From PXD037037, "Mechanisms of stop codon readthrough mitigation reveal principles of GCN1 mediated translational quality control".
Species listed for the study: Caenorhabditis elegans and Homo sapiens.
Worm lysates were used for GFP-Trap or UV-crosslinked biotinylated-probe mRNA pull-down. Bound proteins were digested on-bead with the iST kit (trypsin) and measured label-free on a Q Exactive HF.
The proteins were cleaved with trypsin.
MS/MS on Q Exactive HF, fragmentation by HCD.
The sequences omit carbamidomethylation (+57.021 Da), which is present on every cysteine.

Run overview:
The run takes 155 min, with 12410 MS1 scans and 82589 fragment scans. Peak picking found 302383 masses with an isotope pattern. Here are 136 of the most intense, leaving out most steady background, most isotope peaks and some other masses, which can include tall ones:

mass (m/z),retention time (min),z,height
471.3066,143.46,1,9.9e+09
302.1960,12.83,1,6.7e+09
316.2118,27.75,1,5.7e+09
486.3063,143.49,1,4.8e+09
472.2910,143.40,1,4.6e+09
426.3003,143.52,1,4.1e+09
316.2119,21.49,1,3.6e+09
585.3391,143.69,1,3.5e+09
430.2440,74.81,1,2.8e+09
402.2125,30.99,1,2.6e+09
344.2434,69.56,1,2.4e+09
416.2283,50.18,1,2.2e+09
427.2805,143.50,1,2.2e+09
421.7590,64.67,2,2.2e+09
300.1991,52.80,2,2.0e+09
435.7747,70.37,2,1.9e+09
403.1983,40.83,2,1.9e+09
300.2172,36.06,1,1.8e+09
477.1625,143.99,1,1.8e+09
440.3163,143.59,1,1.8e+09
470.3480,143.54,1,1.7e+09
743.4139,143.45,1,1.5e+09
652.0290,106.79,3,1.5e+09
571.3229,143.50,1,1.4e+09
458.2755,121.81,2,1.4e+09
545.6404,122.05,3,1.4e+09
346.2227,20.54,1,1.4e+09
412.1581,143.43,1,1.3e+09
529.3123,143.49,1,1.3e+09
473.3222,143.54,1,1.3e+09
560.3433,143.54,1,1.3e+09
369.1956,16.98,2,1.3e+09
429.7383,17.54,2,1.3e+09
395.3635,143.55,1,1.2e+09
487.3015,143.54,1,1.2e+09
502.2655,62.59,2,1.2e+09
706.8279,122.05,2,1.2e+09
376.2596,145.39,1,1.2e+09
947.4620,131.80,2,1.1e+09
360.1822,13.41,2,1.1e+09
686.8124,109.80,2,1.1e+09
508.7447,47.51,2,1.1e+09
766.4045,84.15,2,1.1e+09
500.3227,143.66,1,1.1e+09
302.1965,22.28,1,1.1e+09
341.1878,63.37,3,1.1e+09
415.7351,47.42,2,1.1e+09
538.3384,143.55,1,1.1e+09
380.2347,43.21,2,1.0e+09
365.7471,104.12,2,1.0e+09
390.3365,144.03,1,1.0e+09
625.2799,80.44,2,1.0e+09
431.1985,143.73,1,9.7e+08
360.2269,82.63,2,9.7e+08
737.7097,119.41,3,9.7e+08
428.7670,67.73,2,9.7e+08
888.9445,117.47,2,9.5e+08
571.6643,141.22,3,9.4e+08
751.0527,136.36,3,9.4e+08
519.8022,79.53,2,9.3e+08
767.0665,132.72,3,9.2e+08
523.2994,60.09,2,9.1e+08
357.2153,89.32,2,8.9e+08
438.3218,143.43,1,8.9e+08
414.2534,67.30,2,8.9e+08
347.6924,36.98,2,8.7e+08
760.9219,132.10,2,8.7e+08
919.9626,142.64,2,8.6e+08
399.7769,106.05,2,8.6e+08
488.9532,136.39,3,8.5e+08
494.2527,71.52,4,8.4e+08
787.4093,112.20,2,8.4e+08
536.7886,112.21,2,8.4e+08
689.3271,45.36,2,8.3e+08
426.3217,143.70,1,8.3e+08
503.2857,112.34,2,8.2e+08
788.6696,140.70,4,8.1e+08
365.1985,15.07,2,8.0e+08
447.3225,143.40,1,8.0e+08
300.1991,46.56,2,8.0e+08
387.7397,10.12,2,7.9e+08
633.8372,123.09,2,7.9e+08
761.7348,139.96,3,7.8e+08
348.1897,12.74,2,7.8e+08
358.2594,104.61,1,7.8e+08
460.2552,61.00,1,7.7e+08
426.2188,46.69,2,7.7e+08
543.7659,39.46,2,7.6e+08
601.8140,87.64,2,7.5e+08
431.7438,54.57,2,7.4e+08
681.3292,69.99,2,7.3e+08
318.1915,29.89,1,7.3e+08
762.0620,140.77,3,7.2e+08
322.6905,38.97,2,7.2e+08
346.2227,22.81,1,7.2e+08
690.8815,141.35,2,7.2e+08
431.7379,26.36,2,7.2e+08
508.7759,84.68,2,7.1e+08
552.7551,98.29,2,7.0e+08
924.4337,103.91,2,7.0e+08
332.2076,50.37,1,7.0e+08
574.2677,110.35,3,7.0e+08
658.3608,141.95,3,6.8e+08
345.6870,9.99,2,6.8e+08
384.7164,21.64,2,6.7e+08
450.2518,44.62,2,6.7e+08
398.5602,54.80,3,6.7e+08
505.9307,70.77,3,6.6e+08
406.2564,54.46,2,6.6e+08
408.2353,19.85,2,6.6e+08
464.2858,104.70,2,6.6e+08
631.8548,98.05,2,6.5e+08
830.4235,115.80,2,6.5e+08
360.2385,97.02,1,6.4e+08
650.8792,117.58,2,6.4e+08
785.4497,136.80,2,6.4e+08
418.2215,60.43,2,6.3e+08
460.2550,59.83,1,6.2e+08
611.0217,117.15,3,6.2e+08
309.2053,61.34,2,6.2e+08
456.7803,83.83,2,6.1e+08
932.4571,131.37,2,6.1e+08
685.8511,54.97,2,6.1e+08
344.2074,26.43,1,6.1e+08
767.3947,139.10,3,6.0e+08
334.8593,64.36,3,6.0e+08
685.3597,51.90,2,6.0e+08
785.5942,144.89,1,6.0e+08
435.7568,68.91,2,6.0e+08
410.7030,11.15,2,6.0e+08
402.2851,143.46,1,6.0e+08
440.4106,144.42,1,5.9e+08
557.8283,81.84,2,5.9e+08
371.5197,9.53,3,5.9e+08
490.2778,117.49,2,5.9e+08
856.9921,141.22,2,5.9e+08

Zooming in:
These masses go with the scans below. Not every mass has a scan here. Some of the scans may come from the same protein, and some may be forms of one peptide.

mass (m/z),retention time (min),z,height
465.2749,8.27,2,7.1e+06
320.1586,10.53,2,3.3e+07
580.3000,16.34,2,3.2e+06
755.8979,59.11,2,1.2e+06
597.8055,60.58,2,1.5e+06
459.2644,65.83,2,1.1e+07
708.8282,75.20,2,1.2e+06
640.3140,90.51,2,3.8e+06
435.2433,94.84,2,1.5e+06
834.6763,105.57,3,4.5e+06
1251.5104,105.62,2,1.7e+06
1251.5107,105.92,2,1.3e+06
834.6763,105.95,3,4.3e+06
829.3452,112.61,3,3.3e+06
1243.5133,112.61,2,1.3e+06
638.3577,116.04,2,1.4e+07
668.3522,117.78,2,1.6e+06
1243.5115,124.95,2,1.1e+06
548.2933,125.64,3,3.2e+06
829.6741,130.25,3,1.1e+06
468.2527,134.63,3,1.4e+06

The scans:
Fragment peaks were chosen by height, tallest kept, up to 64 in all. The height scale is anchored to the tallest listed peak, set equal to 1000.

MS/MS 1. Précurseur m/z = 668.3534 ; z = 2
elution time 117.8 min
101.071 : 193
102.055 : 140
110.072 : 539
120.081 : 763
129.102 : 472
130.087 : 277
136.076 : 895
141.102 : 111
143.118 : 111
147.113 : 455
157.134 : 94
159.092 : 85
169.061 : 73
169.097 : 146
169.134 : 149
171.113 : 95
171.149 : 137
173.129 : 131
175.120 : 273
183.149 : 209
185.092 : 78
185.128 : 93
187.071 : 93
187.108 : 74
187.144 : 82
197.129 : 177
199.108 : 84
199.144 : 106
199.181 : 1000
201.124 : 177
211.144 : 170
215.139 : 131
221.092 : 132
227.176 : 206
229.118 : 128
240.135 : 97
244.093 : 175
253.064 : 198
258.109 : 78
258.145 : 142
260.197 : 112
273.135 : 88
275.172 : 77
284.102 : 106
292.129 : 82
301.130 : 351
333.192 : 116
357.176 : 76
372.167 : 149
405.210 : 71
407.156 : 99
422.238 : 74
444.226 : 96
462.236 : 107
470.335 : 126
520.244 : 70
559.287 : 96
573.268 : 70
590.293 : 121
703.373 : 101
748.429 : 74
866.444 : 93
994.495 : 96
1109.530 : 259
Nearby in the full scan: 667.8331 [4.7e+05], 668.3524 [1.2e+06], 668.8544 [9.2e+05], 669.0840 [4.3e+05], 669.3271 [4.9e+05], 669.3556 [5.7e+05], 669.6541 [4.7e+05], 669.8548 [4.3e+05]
Peptide: IIDGAYLQEWK
Match confidence: firm
Source protein: UBR-type domain-containing protein (ubr-4, A0A0S4XR36)
Ions assigned: 101.071 is imm. Q; 102.055 is imm. E; 129.102 is y1-H2O; 130.087 is y1-NH3; 136.076 is imm. Y; 147.113 is y1; 159.092 is imm. W; 199.181 is a2; 227.176 is b2; 244.093 is int(DGA); 292.129 is int(GAY); 333.192 is y2; 357.176 is int(IDGA); 407.156 is int(DGAY); 444.226 is y3-H2O; 462.236 is y3; 573.268 is y4-NH3; 590.293 is y4; 703.373 is y5; 866.444 is y6; 994.495 is y8; 1109.530 is y9

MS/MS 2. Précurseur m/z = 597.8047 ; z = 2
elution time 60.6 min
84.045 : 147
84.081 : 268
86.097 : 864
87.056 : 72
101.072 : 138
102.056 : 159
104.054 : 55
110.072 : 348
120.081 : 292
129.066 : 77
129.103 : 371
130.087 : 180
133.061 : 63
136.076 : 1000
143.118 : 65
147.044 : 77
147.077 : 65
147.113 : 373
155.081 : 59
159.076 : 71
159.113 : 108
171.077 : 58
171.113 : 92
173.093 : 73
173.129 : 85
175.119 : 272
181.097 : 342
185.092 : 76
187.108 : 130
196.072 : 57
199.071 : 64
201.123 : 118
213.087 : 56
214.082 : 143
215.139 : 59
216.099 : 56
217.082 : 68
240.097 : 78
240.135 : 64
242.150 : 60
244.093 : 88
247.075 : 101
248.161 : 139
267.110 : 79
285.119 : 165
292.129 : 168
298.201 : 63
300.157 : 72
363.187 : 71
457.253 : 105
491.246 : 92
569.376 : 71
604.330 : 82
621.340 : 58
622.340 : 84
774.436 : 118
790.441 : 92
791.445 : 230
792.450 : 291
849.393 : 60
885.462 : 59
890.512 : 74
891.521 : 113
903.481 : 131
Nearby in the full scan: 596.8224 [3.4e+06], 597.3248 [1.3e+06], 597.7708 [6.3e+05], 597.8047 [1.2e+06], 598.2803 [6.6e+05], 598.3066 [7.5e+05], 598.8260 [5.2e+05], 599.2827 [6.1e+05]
Peptide: YQEGLLQDTK
Match confidence: firm
Source protein: UBR-type domain-containing protein (ubr-4, A0A0S4XR36)
Ions assigned: 84.045 is imm. E-H2O; 84.081 is imm. K-NH3; 86.097 is imm. L/I; 101.072 is imm. Q; 102.056 is imm. E; 129.103 is y1-H2O; 130.087 is y1-NH3; 136.076 is imm. Y; 147.113 is y1; 248.161 is y2; 292.129 is b2; 300.157 is int(EGL); 363.187 is y3; 491.246 is y4; 604.330 is y5; 774.436 is y7; 885.462 is y8-H2O; 903.481 is y8

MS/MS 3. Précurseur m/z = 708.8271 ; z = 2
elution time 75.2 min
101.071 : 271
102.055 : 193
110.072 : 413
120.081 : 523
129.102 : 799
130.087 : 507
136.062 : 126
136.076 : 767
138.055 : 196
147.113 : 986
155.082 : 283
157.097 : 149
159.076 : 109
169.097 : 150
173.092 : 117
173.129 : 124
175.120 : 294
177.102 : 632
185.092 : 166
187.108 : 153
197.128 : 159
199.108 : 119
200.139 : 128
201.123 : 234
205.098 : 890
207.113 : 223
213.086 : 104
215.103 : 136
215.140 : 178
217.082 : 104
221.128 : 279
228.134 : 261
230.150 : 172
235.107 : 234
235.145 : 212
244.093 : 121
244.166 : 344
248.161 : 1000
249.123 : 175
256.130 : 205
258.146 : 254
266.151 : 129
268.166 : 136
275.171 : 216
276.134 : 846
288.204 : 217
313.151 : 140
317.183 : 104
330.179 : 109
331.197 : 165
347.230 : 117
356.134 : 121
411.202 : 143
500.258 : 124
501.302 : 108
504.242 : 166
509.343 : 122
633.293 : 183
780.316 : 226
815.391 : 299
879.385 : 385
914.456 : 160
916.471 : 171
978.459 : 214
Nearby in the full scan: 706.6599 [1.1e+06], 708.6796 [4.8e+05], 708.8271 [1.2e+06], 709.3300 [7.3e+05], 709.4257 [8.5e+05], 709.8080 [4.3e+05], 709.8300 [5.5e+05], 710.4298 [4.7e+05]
Peptide: GFAYVVM[Oxidation]ENDQK
Match confidence: firm
Source protein: Spliceosome associated factor 3, U4/U6 recycling protein (sart-3, Q17430)
Ions assigned: 101.071 is imm. Q; 102.055 is imm. E; 120.081 is imm. F; 129.102 is y1-H2O; 130.087 is y1-NH3; 136.076 is imm. Y; 147.113 is y1; 177.102 is a2; 205.098 is b2; 258.146 is y2-NH3; 275.171 is y2; 276.134 is b3; 504.242 is y4; 780.316 is y6; 815.391 is y7-CH4SO; 879.385 is y7; 914.456 is y8-CH4SO; 978.459 is y8

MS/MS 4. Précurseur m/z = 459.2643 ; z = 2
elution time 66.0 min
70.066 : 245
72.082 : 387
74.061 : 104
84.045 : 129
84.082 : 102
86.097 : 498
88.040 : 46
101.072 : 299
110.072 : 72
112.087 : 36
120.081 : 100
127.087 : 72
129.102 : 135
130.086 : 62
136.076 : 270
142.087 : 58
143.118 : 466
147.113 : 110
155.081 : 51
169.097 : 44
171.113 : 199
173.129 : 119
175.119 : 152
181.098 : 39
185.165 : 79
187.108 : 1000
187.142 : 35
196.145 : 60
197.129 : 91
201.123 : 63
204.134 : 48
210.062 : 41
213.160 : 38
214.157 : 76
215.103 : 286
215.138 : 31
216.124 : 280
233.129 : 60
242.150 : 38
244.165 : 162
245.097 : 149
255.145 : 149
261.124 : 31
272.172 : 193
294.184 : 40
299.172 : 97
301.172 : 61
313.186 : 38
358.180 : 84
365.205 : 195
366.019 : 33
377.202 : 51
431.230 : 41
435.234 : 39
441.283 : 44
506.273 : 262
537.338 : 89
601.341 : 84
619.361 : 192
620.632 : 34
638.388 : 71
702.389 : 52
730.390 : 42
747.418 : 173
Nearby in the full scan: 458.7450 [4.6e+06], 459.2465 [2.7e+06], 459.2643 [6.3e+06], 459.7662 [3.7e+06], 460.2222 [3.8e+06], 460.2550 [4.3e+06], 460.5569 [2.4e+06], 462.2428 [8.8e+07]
Peptide: AVQIAYPR
Match confidence: firm
Source protein: Probable rRNA-processing protein EBP2 homolog (C18A3.3, Q09958)
Ions assigned: 70.066 is imm. P; 72.082 is imm. V; 84.045 is imm. Q-NH3; 86.097 is imm. L/I; 101.072 is imm. Q; 112.087 is imm. R-NH3; 136.076 is imm. Y; 143.118 is a2; 171.113 is b2; 175.119 is y1; 255.145 is y2-NH3; 272.172 is y2; 299.172 is b3; 313.186 is int(QIA); 435.234 is y3; 506.273 is y4; 619.361 is y5; 730.390 is y6-NH3; 747.418 is y6

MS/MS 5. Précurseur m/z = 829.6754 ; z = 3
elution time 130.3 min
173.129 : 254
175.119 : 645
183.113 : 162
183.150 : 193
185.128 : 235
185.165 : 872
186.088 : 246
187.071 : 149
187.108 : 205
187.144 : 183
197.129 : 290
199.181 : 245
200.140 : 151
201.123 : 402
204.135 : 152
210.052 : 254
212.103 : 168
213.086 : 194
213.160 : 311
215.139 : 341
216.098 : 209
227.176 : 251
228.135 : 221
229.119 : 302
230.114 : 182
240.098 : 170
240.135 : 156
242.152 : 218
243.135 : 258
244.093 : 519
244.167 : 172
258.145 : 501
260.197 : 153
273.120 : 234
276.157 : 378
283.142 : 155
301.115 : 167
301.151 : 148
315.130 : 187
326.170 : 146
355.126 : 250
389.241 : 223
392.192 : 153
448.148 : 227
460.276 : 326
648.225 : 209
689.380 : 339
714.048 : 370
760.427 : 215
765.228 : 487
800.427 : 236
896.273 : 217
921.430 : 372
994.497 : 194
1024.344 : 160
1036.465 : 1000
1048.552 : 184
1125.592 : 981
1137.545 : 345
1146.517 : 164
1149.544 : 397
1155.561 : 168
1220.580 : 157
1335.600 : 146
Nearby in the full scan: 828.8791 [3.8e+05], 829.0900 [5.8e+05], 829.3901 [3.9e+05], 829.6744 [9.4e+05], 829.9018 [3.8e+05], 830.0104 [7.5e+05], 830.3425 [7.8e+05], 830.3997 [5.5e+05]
Peptide: NADM[Oxidation]SDDMQQDAIDCATQ[Deamidated]ALEK
Match confidence: fair
Source protein: Dynein light chain 1, cytoplasmic (dlc-1, Q22799), if the peptide is right
Ions assigned: 186.088 is b2; 258.145 is y2-H2O; 273.120 is a3; 276.157 is y2; 301.115 is b3; 315.130 is int(QDA); 389.241 is y3; 448.148 is b4; 460.276 is y4; 765.228 is b7; 896.273 is b8; 921.430 is y8; 1024.344 is b9; 1036.465 is y9; 1149.544 is y10; 1220.580 is y11; 1335.600 is y12

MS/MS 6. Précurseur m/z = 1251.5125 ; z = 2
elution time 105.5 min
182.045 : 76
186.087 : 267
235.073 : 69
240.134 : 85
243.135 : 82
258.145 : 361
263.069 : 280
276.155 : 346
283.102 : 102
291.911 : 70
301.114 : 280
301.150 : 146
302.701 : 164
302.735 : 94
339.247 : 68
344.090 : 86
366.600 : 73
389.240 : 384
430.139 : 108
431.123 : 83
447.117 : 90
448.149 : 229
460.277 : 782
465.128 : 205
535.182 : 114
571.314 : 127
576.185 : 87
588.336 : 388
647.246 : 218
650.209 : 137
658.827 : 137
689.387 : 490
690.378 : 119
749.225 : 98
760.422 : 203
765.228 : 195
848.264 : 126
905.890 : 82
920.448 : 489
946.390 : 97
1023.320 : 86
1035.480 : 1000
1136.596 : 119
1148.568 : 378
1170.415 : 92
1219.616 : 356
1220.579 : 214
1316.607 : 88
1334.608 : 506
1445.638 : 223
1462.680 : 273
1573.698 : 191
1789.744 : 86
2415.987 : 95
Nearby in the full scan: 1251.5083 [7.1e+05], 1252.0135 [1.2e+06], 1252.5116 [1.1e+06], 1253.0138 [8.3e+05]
Peptide: NADM[Oxidation]SDDM[Oxidation]QQDAIDCATQALEK
Match confidence: firm
Source protein: Dynein light chain 1, cytoplasmic (dlc-1, Q22799)
Ions assigned: 186.087 is b2; 235.073 is int(M[Oxidation]S); 243.135 is int(LE); 258.145 is y2-H2O; 263.069 is int(DM[Oxidation]); 276.155 is y2; 283.102 is b3-H2O; 301.114 is b3; 301.150 is int(ATQ); 389.240 is y3; 430.139 is b4-H2O; 431.123 is b4-NH3; 448.149 is b4; 460.277 is y4; 465.128 is int(DM[Oxidation]SD); 535.182 is b5; 571.314 is y5-NH3; 588.336 is y5; 650.209 is b6; 689.387 is y6; 760.422 is y7; 765.228 is b7; 920.448 is y8; 1023.320 is b9-NH3; 1035.480 is y9; 1148.568 is y10; 1219.616 is y11; 1316.607 is y12-H2O; 1334.608 is y12; 1445.638 is y13-NH3; 1462.680 is y13; 1573.698 is y14-NH3

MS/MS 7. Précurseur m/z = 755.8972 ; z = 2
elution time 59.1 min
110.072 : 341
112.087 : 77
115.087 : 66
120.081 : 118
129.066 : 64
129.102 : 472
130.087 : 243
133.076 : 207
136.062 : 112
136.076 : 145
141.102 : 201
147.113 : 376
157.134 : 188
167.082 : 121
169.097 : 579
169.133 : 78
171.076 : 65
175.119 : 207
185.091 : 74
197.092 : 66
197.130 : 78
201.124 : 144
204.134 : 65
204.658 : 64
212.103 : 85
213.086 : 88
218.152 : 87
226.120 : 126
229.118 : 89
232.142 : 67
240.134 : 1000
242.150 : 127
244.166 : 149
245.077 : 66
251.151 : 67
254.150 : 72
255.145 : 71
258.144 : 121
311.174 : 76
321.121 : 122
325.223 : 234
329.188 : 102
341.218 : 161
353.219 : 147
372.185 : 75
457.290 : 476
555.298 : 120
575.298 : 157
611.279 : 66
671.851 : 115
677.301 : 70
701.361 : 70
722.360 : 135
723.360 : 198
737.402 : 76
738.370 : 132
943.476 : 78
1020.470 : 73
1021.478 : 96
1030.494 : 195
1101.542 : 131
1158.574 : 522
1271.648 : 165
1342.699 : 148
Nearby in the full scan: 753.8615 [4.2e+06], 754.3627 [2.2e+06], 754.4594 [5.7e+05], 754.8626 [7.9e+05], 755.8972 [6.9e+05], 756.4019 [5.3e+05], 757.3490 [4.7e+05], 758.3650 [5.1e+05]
Peptide: PAAIGASLEEDGPRK
Match confidence: firm
Source protein: Spliceosome associated factor 3, U4/U6 recycling protein (sart-3, Q17430)
Ions assigned: 112.087 is imm. R-NH3; 129.066 is int(GA); 129.102 is y1-H2O; 130.087 is y1-NH3; 141.102 is a2; 147.113 is y1; 169.097 is b2; 201.124 is int(SL); 240.134 is b3; 242.150 is int(AIG); 245.077 is int(ED); 325.223 is a4; 353.219 is b4; 457.290 is y4; 555.298 is y5-NH3; 671.851 is y13++; 701.361 is y6; 943.476 is y8; 1101.542 is y10; 1158.574 is y11; 1271.648 is y12; 1342.699 is y13

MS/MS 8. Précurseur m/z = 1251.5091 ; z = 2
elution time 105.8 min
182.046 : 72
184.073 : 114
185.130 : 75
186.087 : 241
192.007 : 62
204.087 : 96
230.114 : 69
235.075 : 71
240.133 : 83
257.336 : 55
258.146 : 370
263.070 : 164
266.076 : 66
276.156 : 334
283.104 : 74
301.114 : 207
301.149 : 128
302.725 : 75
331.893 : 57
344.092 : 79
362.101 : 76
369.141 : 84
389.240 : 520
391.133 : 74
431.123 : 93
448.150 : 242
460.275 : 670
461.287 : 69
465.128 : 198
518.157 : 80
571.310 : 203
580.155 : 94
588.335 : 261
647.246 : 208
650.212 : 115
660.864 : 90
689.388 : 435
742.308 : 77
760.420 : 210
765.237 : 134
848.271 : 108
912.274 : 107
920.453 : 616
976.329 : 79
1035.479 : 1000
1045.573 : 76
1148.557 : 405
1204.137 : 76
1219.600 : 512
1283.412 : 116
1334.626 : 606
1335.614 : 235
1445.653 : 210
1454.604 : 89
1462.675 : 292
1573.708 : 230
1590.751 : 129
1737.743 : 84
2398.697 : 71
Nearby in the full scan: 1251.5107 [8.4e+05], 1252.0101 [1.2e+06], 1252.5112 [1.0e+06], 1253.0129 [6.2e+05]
Same precursor as scan 6 and at about the same time. The peaks in common include that scan's y6, y7, y8, y9, y10, y11, y12 and y13.
Peptide: NADM[Oxidation]SDDM[Oxidation]QQDAIDCATQALEK
Match confidence: firm
Source protein: Dynein light chain 1, cytoplasmic (dlc-1, Q22799)
Ions assigned: 185.130 is int(AI); 186.087 is b2; 230.114 is int(TQ); 235.075 is int(M[Oxidation]S); 258.146 is y2-H2O; 263.070 is int(DM[Oxidation]); 276.156 is y2; 283.104 is b3-H2O; 301.114 is b3; 301.149 is int(ATQ); 389.240 is y3; 431.123 is b4-NH3; 448.150 is b4; 460.275 is y4; 465.128 is int(DM[Oxidation]SD); 518.157 is b5-NH3; 571.310 is y5-NH3; 588.335 is y5; 650.212 is b6; 689.388 is y6; 760.420 is y7; 765.237 is b7; 848.271 is b8-CH4SO; 912.274 is b8; 920.453 is y8; 976.329 is b9-CH4SO; 1035.479 is y9; 1148.557 is y10; 1219.600 is y11; 1283.412 is b11; 1334.626 is y12; 1445.653 is y13-NH3; 1462.675 is y13; 1573.708 is y14-NH3; 1590.751 is y14

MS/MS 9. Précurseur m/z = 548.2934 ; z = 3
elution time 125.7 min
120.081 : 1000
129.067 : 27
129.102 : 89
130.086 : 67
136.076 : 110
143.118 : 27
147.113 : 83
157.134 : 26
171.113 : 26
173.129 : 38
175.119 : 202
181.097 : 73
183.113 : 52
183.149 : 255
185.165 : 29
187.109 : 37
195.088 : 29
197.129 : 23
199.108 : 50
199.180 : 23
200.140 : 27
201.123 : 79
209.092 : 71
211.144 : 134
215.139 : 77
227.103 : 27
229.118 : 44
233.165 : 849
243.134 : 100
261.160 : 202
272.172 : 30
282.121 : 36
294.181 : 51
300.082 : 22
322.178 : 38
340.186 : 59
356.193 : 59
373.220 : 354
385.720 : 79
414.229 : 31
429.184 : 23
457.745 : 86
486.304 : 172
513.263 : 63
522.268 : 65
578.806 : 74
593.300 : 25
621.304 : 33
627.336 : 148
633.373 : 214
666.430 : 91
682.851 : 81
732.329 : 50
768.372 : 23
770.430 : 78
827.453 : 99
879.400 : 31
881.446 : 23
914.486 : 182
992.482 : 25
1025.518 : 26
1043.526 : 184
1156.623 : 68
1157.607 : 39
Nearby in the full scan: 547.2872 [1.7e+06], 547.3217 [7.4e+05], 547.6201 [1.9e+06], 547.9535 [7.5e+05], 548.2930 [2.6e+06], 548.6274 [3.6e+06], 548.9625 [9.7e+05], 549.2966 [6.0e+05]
Peptide: FIEPLESGHFLPTR
Match confidence: firm
Source protein: UBR-type domain-containing protein (ubr-4, A0A0S4XR36)
Ions assigned: 120.081 is imm. F; 171.113 is int(PT-CO); 175.119 is y1; 181.097 is int(PT-H2O); 183.149 is int(PL-CO); 195.088 is int(GH); 199.108 is int(PT); 209.092 is int(EP-H2O); 211.144 is int(PL); 215.139 is int(IE-CO); 227.103 is int(EP); 233.165 is a2; 243.134 is int(IE); 261.160 is b2; 282.121 is int(SGH); 322.178 is int(IEP-H2O); 340.186 is int(IEP); 356.193 is y3-NH3; 373.220 is y3; 385.720 is y6++; 414.229 is y7++; 457.745 is y8++; 486.304 is y4; 513.263 is y9-H2O++; 522.268 is y9++; 578.806 is y10++; 621.304 is int(PLESGH); 627.336 is y11++; 633.373 is y5; 682.851 is y12-H2O++; 770.430 is y6; 827.453 is y7; 914.486 is y8; 992.482 is b9-H2O; 1025.518 is y9-H2O; 1043.526 is y9

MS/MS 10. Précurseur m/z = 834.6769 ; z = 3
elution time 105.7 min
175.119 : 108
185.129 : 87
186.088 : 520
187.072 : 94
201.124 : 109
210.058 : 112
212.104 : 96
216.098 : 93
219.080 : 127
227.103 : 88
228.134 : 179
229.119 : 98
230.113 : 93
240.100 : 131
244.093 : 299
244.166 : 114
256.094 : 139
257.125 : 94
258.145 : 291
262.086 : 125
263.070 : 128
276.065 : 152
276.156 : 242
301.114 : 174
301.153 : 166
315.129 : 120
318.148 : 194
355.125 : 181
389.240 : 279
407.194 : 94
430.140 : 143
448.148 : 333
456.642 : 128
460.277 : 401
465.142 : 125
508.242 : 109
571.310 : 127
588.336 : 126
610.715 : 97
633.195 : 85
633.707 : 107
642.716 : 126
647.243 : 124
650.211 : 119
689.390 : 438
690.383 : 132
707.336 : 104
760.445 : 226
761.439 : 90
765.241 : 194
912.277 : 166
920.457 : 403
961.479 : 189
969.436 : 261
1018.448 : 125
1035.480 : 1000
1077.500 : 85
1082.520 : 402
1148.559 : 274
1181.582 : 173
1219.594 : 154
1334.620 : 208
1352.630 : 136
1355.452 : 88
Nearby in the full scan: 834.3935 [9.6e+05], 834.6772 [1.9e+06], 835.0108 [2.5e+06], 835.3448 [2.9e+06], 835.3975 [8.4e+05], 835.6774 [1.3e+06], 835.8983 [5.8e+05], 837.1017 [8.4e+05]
Same neutral mass as scan 6, in a different charge state and at about the same time. The peaks in common include that scan's y4, y5, y6, y8, y9, y10, y11 and y12.
Peptide: NADM[Oxidation]SDDM[Oxidation]QQDAIDCATQALEK
Match confidence: firm
Source protein: Dynein light chain 1, cytoplasmic (dlc-1, Q22799)
Ions assigned: 185.129 is int(AI); 186.088 is b2; 187.072 is int(AD); 201.124 is int(ID-CO); 212.104 is int(TQ-H2O); 216.098 is int(QD-CO); 229.119 is int(ID); 230.113 is int(TQ); 244.093 is int(QD); 257.125 is int(QQ); 258.145 is y2-H2O; 263.070 is int(DM[Oxidation]); 276.065 is int(DC); 276.156 is y2; 301.114 is b3; 301.153 is int(ATQ); 315.129 is int(QDA); 389.240 is y3; 430.140 is b4-H2O; 448.148 is b4; 460.277 is y4; 571.310 is y5-NH3; 588.336 is y5; 650.211 is b6; 689.390 is y6; 765.241 is b7; 912.277 is b8; 920.457 is y8; 1018.448 is y9-NH3; 1035.480 is y9; 1148.559 is y10; 1219.594 is y11; 1334.620 is y12

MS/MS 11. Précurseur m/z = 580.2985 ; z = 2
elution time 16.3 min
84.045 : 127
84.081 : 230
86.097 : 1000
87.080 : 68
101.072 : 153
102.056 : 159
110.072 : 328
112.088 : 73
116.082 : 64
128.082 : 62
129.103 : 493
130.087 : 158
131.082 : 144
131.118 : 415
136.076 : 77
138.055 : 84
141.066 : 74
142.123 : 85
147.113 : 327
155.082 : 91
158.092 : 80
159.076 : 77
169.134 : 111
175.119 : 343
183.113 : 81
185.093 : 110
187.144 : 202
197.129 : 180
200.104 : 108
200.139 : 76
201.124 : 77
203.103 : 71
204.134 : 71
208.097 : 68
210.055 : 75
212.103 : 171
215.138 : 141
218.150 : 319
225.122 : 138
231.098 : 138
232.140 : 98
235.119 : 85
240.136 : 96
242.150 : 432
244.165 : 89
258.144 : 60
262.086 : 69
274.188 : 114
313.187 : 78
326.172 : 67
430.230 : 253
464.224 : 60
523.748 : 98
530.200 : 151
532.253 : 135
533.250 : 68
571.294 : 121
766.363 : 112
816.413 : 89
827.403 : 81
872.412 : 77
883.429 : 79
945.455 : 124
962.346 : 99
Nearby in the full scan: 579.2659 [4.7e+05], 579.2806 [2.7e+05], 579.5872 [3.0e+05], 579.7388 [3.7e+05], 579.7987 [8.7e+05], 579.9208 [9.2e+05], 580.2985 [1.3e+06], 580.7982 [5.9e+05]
Peptide: LTEEEKPDAK
Match confidence: firm
Source protein: Uncharacterized protein AH6.3 (AH6.3, Q09202)
Ions assigned: 84.045 is imm. E-H2O; 84.081 is imm. K-NH3; 86.097 is imm. L/I; 102.056 is imm. E; 129.103 is y1-H2O; 130.087 is y1-NH3; 147.113 is y1; 187.144 is a2; 197.129 is b2-H2O; 200.139 is y2-H2O; 201.124 is y2-NH3; 215.138 is b2; 218.150 is y2; 326.172 is b3-H2O; 430.230 is y4; 464.224 is y8-H2O++; 523.748 is y9++; 571.294 is prec-H2O++; 816.413 is y7; 827.403 is b7; 945.455 is y8

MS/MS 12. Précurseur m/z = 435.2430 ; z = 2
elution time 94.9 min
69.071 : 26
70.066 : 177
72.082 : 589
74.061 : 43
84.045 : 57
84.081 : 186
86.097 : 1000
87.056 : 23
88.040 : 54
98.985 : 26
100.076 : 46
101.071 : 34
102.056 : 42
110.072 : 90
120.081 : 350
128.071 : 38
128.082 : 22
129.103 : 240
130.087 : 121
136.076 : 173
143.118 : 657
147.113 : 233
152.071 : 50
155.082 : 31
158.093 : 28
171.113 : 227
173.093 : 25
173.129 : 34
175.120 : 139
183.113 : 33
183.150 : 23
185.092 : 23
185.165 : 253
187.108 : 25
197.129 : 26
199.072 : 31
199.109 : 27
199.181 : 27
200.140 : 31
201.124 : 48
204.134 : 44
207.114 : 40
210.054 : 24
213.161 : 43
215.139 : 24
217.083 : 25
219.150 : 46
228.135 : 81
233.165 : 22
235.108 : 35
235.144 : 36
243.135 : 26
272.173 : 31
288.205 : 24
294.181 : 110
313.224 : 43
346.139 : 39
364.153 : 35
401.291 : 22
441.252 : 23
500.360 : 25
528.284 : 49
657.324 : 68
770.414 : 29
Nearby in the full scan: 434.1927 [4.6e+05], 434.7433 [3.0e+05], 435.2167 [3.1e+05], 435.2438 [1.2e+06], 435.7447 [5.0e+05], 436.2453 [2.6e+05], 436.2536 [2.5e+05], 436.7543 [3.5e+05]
Peptide: VIESFFK
Match confidence: firm
Source protein: UBR-type domain-containing protein (ubr-4, A0A0S4XR36)
Ions assigned: 72.082 is imm. V; 84.045 is imm. E-H2O; 84.081 is imm. K-NH3; 86.097 is imm. L/I; 102.056 is imm. E; 120.081 is imm. F; 129.103 is y1-H2O; 130.087 is y1-NH3; 147.113 is y1; 185.165 is a2; 199.072 is int(ES-H2O); 207.114 is int(SF-CO); 213.161 is b2; 215.139 is int(IE-CO); 217.083 is int(ES); 235.108 is int(SF); 243.135 is int(IE); 294.181 is y2; 346.139 is int(ESF-H2O); 364.153 is int(ESF); 441.252 is y3; 528.284 is y4; 657.324 is y5; 770.414 is y6

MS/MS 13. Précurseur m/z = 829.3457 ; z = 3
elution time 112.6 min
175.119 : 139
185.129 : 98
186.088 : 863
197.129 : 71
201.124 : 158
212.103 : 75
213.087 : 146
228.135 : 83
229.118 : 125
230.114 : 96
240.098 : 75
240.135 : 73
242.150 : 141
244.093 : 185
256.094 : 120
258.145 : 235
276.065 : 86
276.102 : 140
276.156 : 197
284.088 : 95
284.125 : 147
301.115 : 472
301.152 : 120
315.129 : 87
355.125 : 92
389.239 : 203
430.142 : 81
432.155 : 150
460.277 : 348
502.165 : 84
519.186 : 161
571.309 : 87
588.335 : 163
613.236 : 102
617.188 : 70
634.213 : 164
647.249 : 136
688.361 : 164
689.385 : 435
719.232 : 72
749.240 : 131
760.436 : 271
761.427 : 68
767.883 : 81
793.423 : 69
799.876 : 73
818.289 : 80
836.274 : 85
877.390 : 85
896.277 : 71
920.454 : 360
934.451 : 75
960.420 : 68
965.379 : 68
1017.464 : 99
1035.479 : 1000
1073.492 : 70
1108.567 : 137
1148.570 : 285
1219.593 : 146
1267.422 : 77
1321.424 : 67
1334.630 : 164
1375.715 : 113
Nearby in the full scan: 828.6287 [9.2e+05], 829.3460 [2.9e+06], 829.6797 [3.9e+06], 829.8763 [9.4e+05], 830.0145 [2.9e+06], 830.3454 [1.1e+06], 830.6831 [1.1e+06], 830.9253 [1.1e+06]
Against scan 8, this peptide measures about 15.99 Da lighter. The peaks in common include scan 8's y4, y5, y6, y8, y9, y10, y11 and y12. Moved by the same mass: scan 8's b4 to 432.155, b6 to 634.213, b7 to 749.240, b8 to 896.277, b11 to 1267.422.
Peptide: NADMSDDM[Oxidation]QQDAIDCATQALEK
Match confidence: firm
Source protein: Dynein light chain 1, cytoplasmic (dlc-1, Q22799)
Ions assigned: 185.129 is int(AI); 186.088 is b2; 201.124 is int(ID-CO); 212.103 is int(TQ-H2O); 229.118 is int(ID); 230.114 is int(TQ); 244.093 is int(QD); 258.145 is y2-H2O; 276.065 is int(DC); 276.102 is int(M[Oxidation]Q); 276.156 is y2; 284.088 is b3-NH3; 301.115 is b3; 301.152 is int(ATQ); 315.129 is int(QDA); 389.239 is y3; 432.155 is b4; 460.277 is y4; 502.165 is b5-NH3; 519.186 is b5; 571.309 is y5-NH3; 588.335 is y5; 617.188 is b6-NH3; 634.213 is b6; 689.385 is y6; 749.240 is b7; 896.277 is b8; 920.454 is y8; 1017.464 is y9-H2O; 1035.479 is y9; 1148.570 is y10; 1219.593 is y11; 1267.422 is b11; 1321.424 is b12-NH3; 1334.630 is y12

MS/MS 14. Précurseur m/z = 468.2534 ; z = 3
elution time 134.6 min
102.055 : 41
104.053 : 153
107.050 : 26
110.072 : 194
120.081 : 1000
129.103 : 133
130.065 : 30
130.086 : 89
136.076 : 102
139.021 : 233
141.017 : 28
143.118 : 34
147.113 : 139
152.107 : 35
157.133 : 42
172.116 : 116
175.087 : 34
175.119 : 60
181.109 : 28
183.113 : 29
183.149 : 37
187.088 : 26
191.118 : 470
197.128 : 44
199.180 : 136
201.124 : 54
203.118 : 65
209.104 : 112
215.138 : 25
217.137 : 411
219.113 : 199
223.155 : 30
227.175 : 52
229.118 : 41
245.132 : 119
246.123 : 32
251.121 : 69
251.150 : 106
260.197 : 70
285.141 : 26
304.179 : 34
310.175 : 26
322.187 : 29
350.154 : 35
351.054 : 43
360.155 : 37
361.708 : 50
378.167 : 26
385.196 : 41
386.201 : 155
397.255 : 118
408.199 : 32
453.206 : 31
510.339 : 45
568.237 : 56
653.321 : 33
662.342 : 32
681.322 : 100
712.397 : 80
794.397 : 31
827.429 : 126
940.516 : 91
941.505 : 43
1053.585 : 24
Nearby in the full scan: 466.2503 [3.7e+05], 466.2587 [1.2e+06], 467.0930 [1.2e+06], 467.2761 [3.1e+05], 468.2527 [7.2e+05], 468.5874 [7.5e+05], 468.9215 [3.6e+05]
Peptide: AFMLLDSDIHLK
Match confidence: firm
Source protein: UBR-type domain-containing protein (ubr-4, A0A0S4XR36)
Ions assigned: 104.053 is imm. M; 110.072 is imm. H; 120.081 is imm. F; 129.103 is y1-H2O; 130.086 is y1-NH3; 147.113 is y1; 191.118 is a2; 199.180 is int(LL-CO); 201.124 is int(LD-CO); 217.137 is int(ML-CO); 219.113 is b2; 223.155 is int(IH-CO); 227.175 is int(LL); 229.118 is int(LD); 245.132 is int(ML); 251.150 is int(IH); 260.197 is y2; 304.179 is y5-H2O++; 350.154 is b3; 397.255 is y3; 453.206 is int(SDIH); 510.339 is y4; 712.397 is y6; 827.429 is y7; 940.516 is y8; 1053.585 is y9

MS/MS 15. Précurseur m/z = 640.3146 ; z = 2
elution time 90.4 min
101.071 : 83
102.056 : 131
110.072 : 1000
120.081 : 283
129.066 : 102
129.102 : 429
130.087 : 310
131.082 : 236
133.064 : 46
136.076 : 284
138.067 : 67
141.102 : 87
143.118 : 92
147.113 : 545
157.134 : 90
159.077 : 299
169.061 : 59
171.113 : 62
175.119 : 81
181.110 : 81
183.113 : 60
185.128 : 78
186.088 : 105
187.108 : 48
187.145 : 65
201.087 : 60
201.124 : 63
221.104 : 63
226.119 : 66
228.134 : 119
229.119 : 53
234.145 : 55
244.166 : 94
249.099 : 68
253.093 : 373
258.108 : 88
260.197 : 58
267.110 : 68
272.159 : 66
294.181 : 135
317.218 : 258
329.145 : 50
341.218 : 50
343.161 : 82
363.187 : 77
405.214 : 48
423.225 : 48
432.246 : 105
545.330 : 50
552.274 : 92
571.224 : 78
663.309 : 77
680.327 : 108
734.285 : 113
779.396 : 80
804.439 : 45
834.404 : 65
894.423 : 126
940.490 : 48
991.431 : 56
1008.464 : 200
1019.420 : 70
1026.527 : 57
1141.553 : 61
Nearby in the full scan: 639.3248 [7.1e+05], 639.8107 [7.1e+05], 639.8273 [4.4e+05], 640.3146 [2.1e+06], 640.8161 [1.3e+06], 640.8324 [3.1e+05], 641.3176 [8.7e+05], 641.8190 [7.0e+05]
Peptide: SALNDVQEEFK
Match confidence: firm
Source protein: UBR-type domain-containing protein (ubr-4, A0A0S4XR36)
Ions assigned: 101.071 is imm. Q; 102.056 is imm. E; 120.081 is imm. F; 129.102 is y1-H2O; 130.087 is y1-NH3; 131.082 is a2; 147.113 is y1; 159.077 is b2; 244.166 is a3; 272.159 is b3; 294.181 is y2; 329.145 is int(NDV); 343.161 is int(LND); 405.214 is y3-H2O; 423.225 is y3; 680.327 is y5; 779.396 is y6; 894.423 is y7; 991.431 is y8-NH3; 1008.464 is y8

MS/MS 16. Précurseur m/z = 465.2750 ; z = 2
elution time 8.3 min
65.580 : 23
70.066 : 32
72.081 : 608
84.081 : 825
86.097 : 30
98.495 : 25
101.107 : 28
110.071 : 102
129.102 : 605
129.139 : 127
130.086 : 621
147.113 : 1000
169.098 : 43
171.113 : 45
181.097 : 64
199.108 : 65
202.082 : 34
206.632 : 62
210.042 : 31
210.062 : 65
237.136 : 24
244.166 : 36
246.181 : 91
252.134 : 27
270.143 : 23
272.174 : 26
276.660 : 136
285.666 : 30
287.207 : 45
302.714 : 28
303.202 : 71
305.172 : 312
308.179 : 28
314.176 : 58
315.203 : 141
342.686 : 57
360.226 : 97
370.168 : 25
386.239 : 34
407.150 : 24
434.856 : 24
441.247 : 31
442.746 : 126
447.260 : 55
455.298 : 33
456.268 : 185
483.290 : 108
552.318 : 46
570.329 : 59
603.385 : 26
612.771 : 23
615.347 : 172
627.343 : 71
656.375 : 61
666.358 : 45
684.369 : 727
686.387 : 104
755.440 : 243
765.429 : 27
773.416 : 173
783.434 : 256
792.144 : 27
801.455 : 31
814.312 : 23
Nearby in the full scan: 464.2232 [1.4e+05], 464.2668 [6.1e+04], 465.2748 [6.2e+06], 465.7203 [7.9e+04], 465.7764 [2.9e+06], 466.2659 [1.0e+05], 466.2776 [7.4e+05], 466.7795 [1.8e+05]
Peptide: unidentified

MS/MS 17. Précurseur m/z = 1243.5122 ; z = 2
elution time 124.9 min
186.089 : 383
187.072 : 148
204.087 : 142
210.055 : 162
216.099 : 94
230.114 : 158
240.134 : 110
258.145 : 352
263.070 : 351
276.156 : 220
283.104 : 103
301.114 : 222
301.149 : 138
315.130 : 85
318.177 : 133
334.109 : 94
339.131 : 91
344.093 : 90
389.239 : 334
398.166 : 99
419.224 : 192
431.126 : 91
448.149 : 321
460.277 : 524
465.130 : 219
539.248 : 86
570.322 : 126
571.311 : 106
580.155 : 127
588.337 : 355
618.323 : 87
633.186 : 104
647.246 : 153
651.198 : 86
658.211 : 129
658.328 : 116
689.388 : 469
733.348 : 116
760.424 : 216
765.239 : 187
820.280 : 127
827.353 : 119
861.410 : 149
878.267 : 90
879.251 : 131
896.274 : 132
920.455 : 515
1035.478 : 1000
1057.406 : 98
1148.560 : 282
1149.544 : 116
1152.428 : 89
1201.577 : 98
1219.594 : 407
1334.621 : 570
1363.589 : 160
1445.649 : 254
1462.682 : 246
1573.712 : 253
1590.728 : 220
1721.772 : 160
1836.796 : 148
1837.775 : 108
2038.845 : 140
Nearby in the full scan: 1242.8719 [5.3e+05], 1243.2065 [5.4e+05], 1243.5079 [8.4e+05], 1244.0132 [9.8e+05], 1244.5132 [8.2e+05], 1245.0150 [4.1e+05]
The same neutral mass as scan 13, at another charge, but 12 min later. A modification may sit on another residue here, which would move the fragments between the two sites. Shared peaks include that scan's y4, y5, y6, y8, y9, y10, y11 and y12.
Peptide: NADM[Oxidation]SDDMQQDAIDCATQALEK
Match confidence: firm
Source protein: Dynein light chain 1, cytoplasmic (dlc-1, Q22799)
Ions assigned: 186.089 is b2; 187.072 is int(AD); 230.114 is int(TQ); 258.145 is y2-H2O; 263.070 is int(DM[Oxidation]); 276.156 is y2; 283.104 is b3-H2O; 301.114 is b3; 301.149 is int(ATQ); 315.130 is int(QDA); 334.109 is int(ADM[Oxidation]); 389.239 is y3; 431.126 is b4-NH3; 448.149 is b4; 460.277 is y4; 465.130 is int(DM[Oxidation]SD); 570.322 is y5-H2O; 571.311 is y5-NH3; 588.337 is y5; 633.186 is b6-NH3; 689.388 is y6; 760.424 is y7; 765.239 is b7; 861.410 is y15++; 878.267 is b8-H2O; 879.251 is b8-NH3; 896.274 is b8; 920.455 is y8; 1035.478 is y9; 1148.560 is y10; 1201.577 is y11-H2O; 1219.594 is y11; 1334.621 is y12; 1445.649 is y13-NH3; 1462.682 is y13; 1573.712 is y14-NH3; 1590.728 is y14; 1721.772 is y15; 1836.796 is y16; 2038.845 is y18

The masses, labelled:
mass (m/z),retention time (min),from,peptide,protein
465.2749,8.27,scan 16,unlabelled,-
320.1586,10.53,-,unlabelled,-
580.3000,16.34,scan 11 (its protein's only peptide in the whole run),LTEEEKPDAK,AH6.3 (rests on one peptide)
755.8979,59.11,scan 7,PAAIGASLEEDGPRK,sart-3
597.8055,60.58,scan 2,YQEGLLQDTK,ubr-4
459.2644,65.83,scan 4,AVQIAYPR,C18A3.3
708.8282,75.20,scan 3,GFAYVVM[Oxidation]ENDQK,sart-3
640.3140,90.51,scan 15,SALNDVQEEFK,ubr-4
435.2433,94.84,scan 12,VIESFFK,ubr-4
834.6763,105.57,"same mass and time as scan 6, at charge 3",NADM[Oxidation]SDDM[Oxidation]QQDAIDCATQALEK,dlc-1
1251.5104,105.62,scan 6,NADM[Oxidation]SDDM[Oxidation]QQDAIDCATQALEK,dlc-1
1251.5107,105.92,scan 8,NADM[Oxidation]SDDM[Oxidation]QQDAIDCATQALEK,dlc-1
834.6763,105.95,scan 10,NADM[Oxidation]SDDM[Oxidation]QQDAIDCATQALEK,dlc-1
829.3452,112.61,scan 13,NADMSDDM[Oxidation]QQDAIDCATQALEK,dlc-1
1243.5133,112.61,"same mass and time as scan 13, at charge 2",NADMSDDM[Oxidation]QQDAIDCATQALEK,dlc-1
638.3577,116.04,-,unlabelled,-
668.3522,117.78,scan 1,IIDGAYLQEWK,ubr-4
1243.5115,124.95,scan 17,NADM[Oxidation]SDDMQQDAIDCATQALEK,dlc-1
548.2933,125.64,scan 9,FIEPLESGHFLPTR,ubr-4
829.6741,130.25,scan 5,NADM[Oxidation]SDDMQQDAIDCATQ[Deamidated]ALEK (uncertain),"dlc-1, if the peptide is right"
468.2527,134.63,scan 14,AFMLLDSDIHLK,ubr-4

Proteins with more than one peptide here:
- Scans 1, 2, 9, 12, 14 and 15: 6 peptides of UBR-type domain-containing protein (ubr-4, A0A0S4XR36). These scans cover residues 1035-1041, 1052-1061, 1182-1193, 1335-1345, 1393-1406 and 2009-2019 of its 4218 residues.
- Scans 3 and 7: 2 peptides of Spliceosome associated factor 3, U4/U6 recycling protein (sart-3, Q17430). These scans cover residues 633-644 and 771-785 of its 836 residues.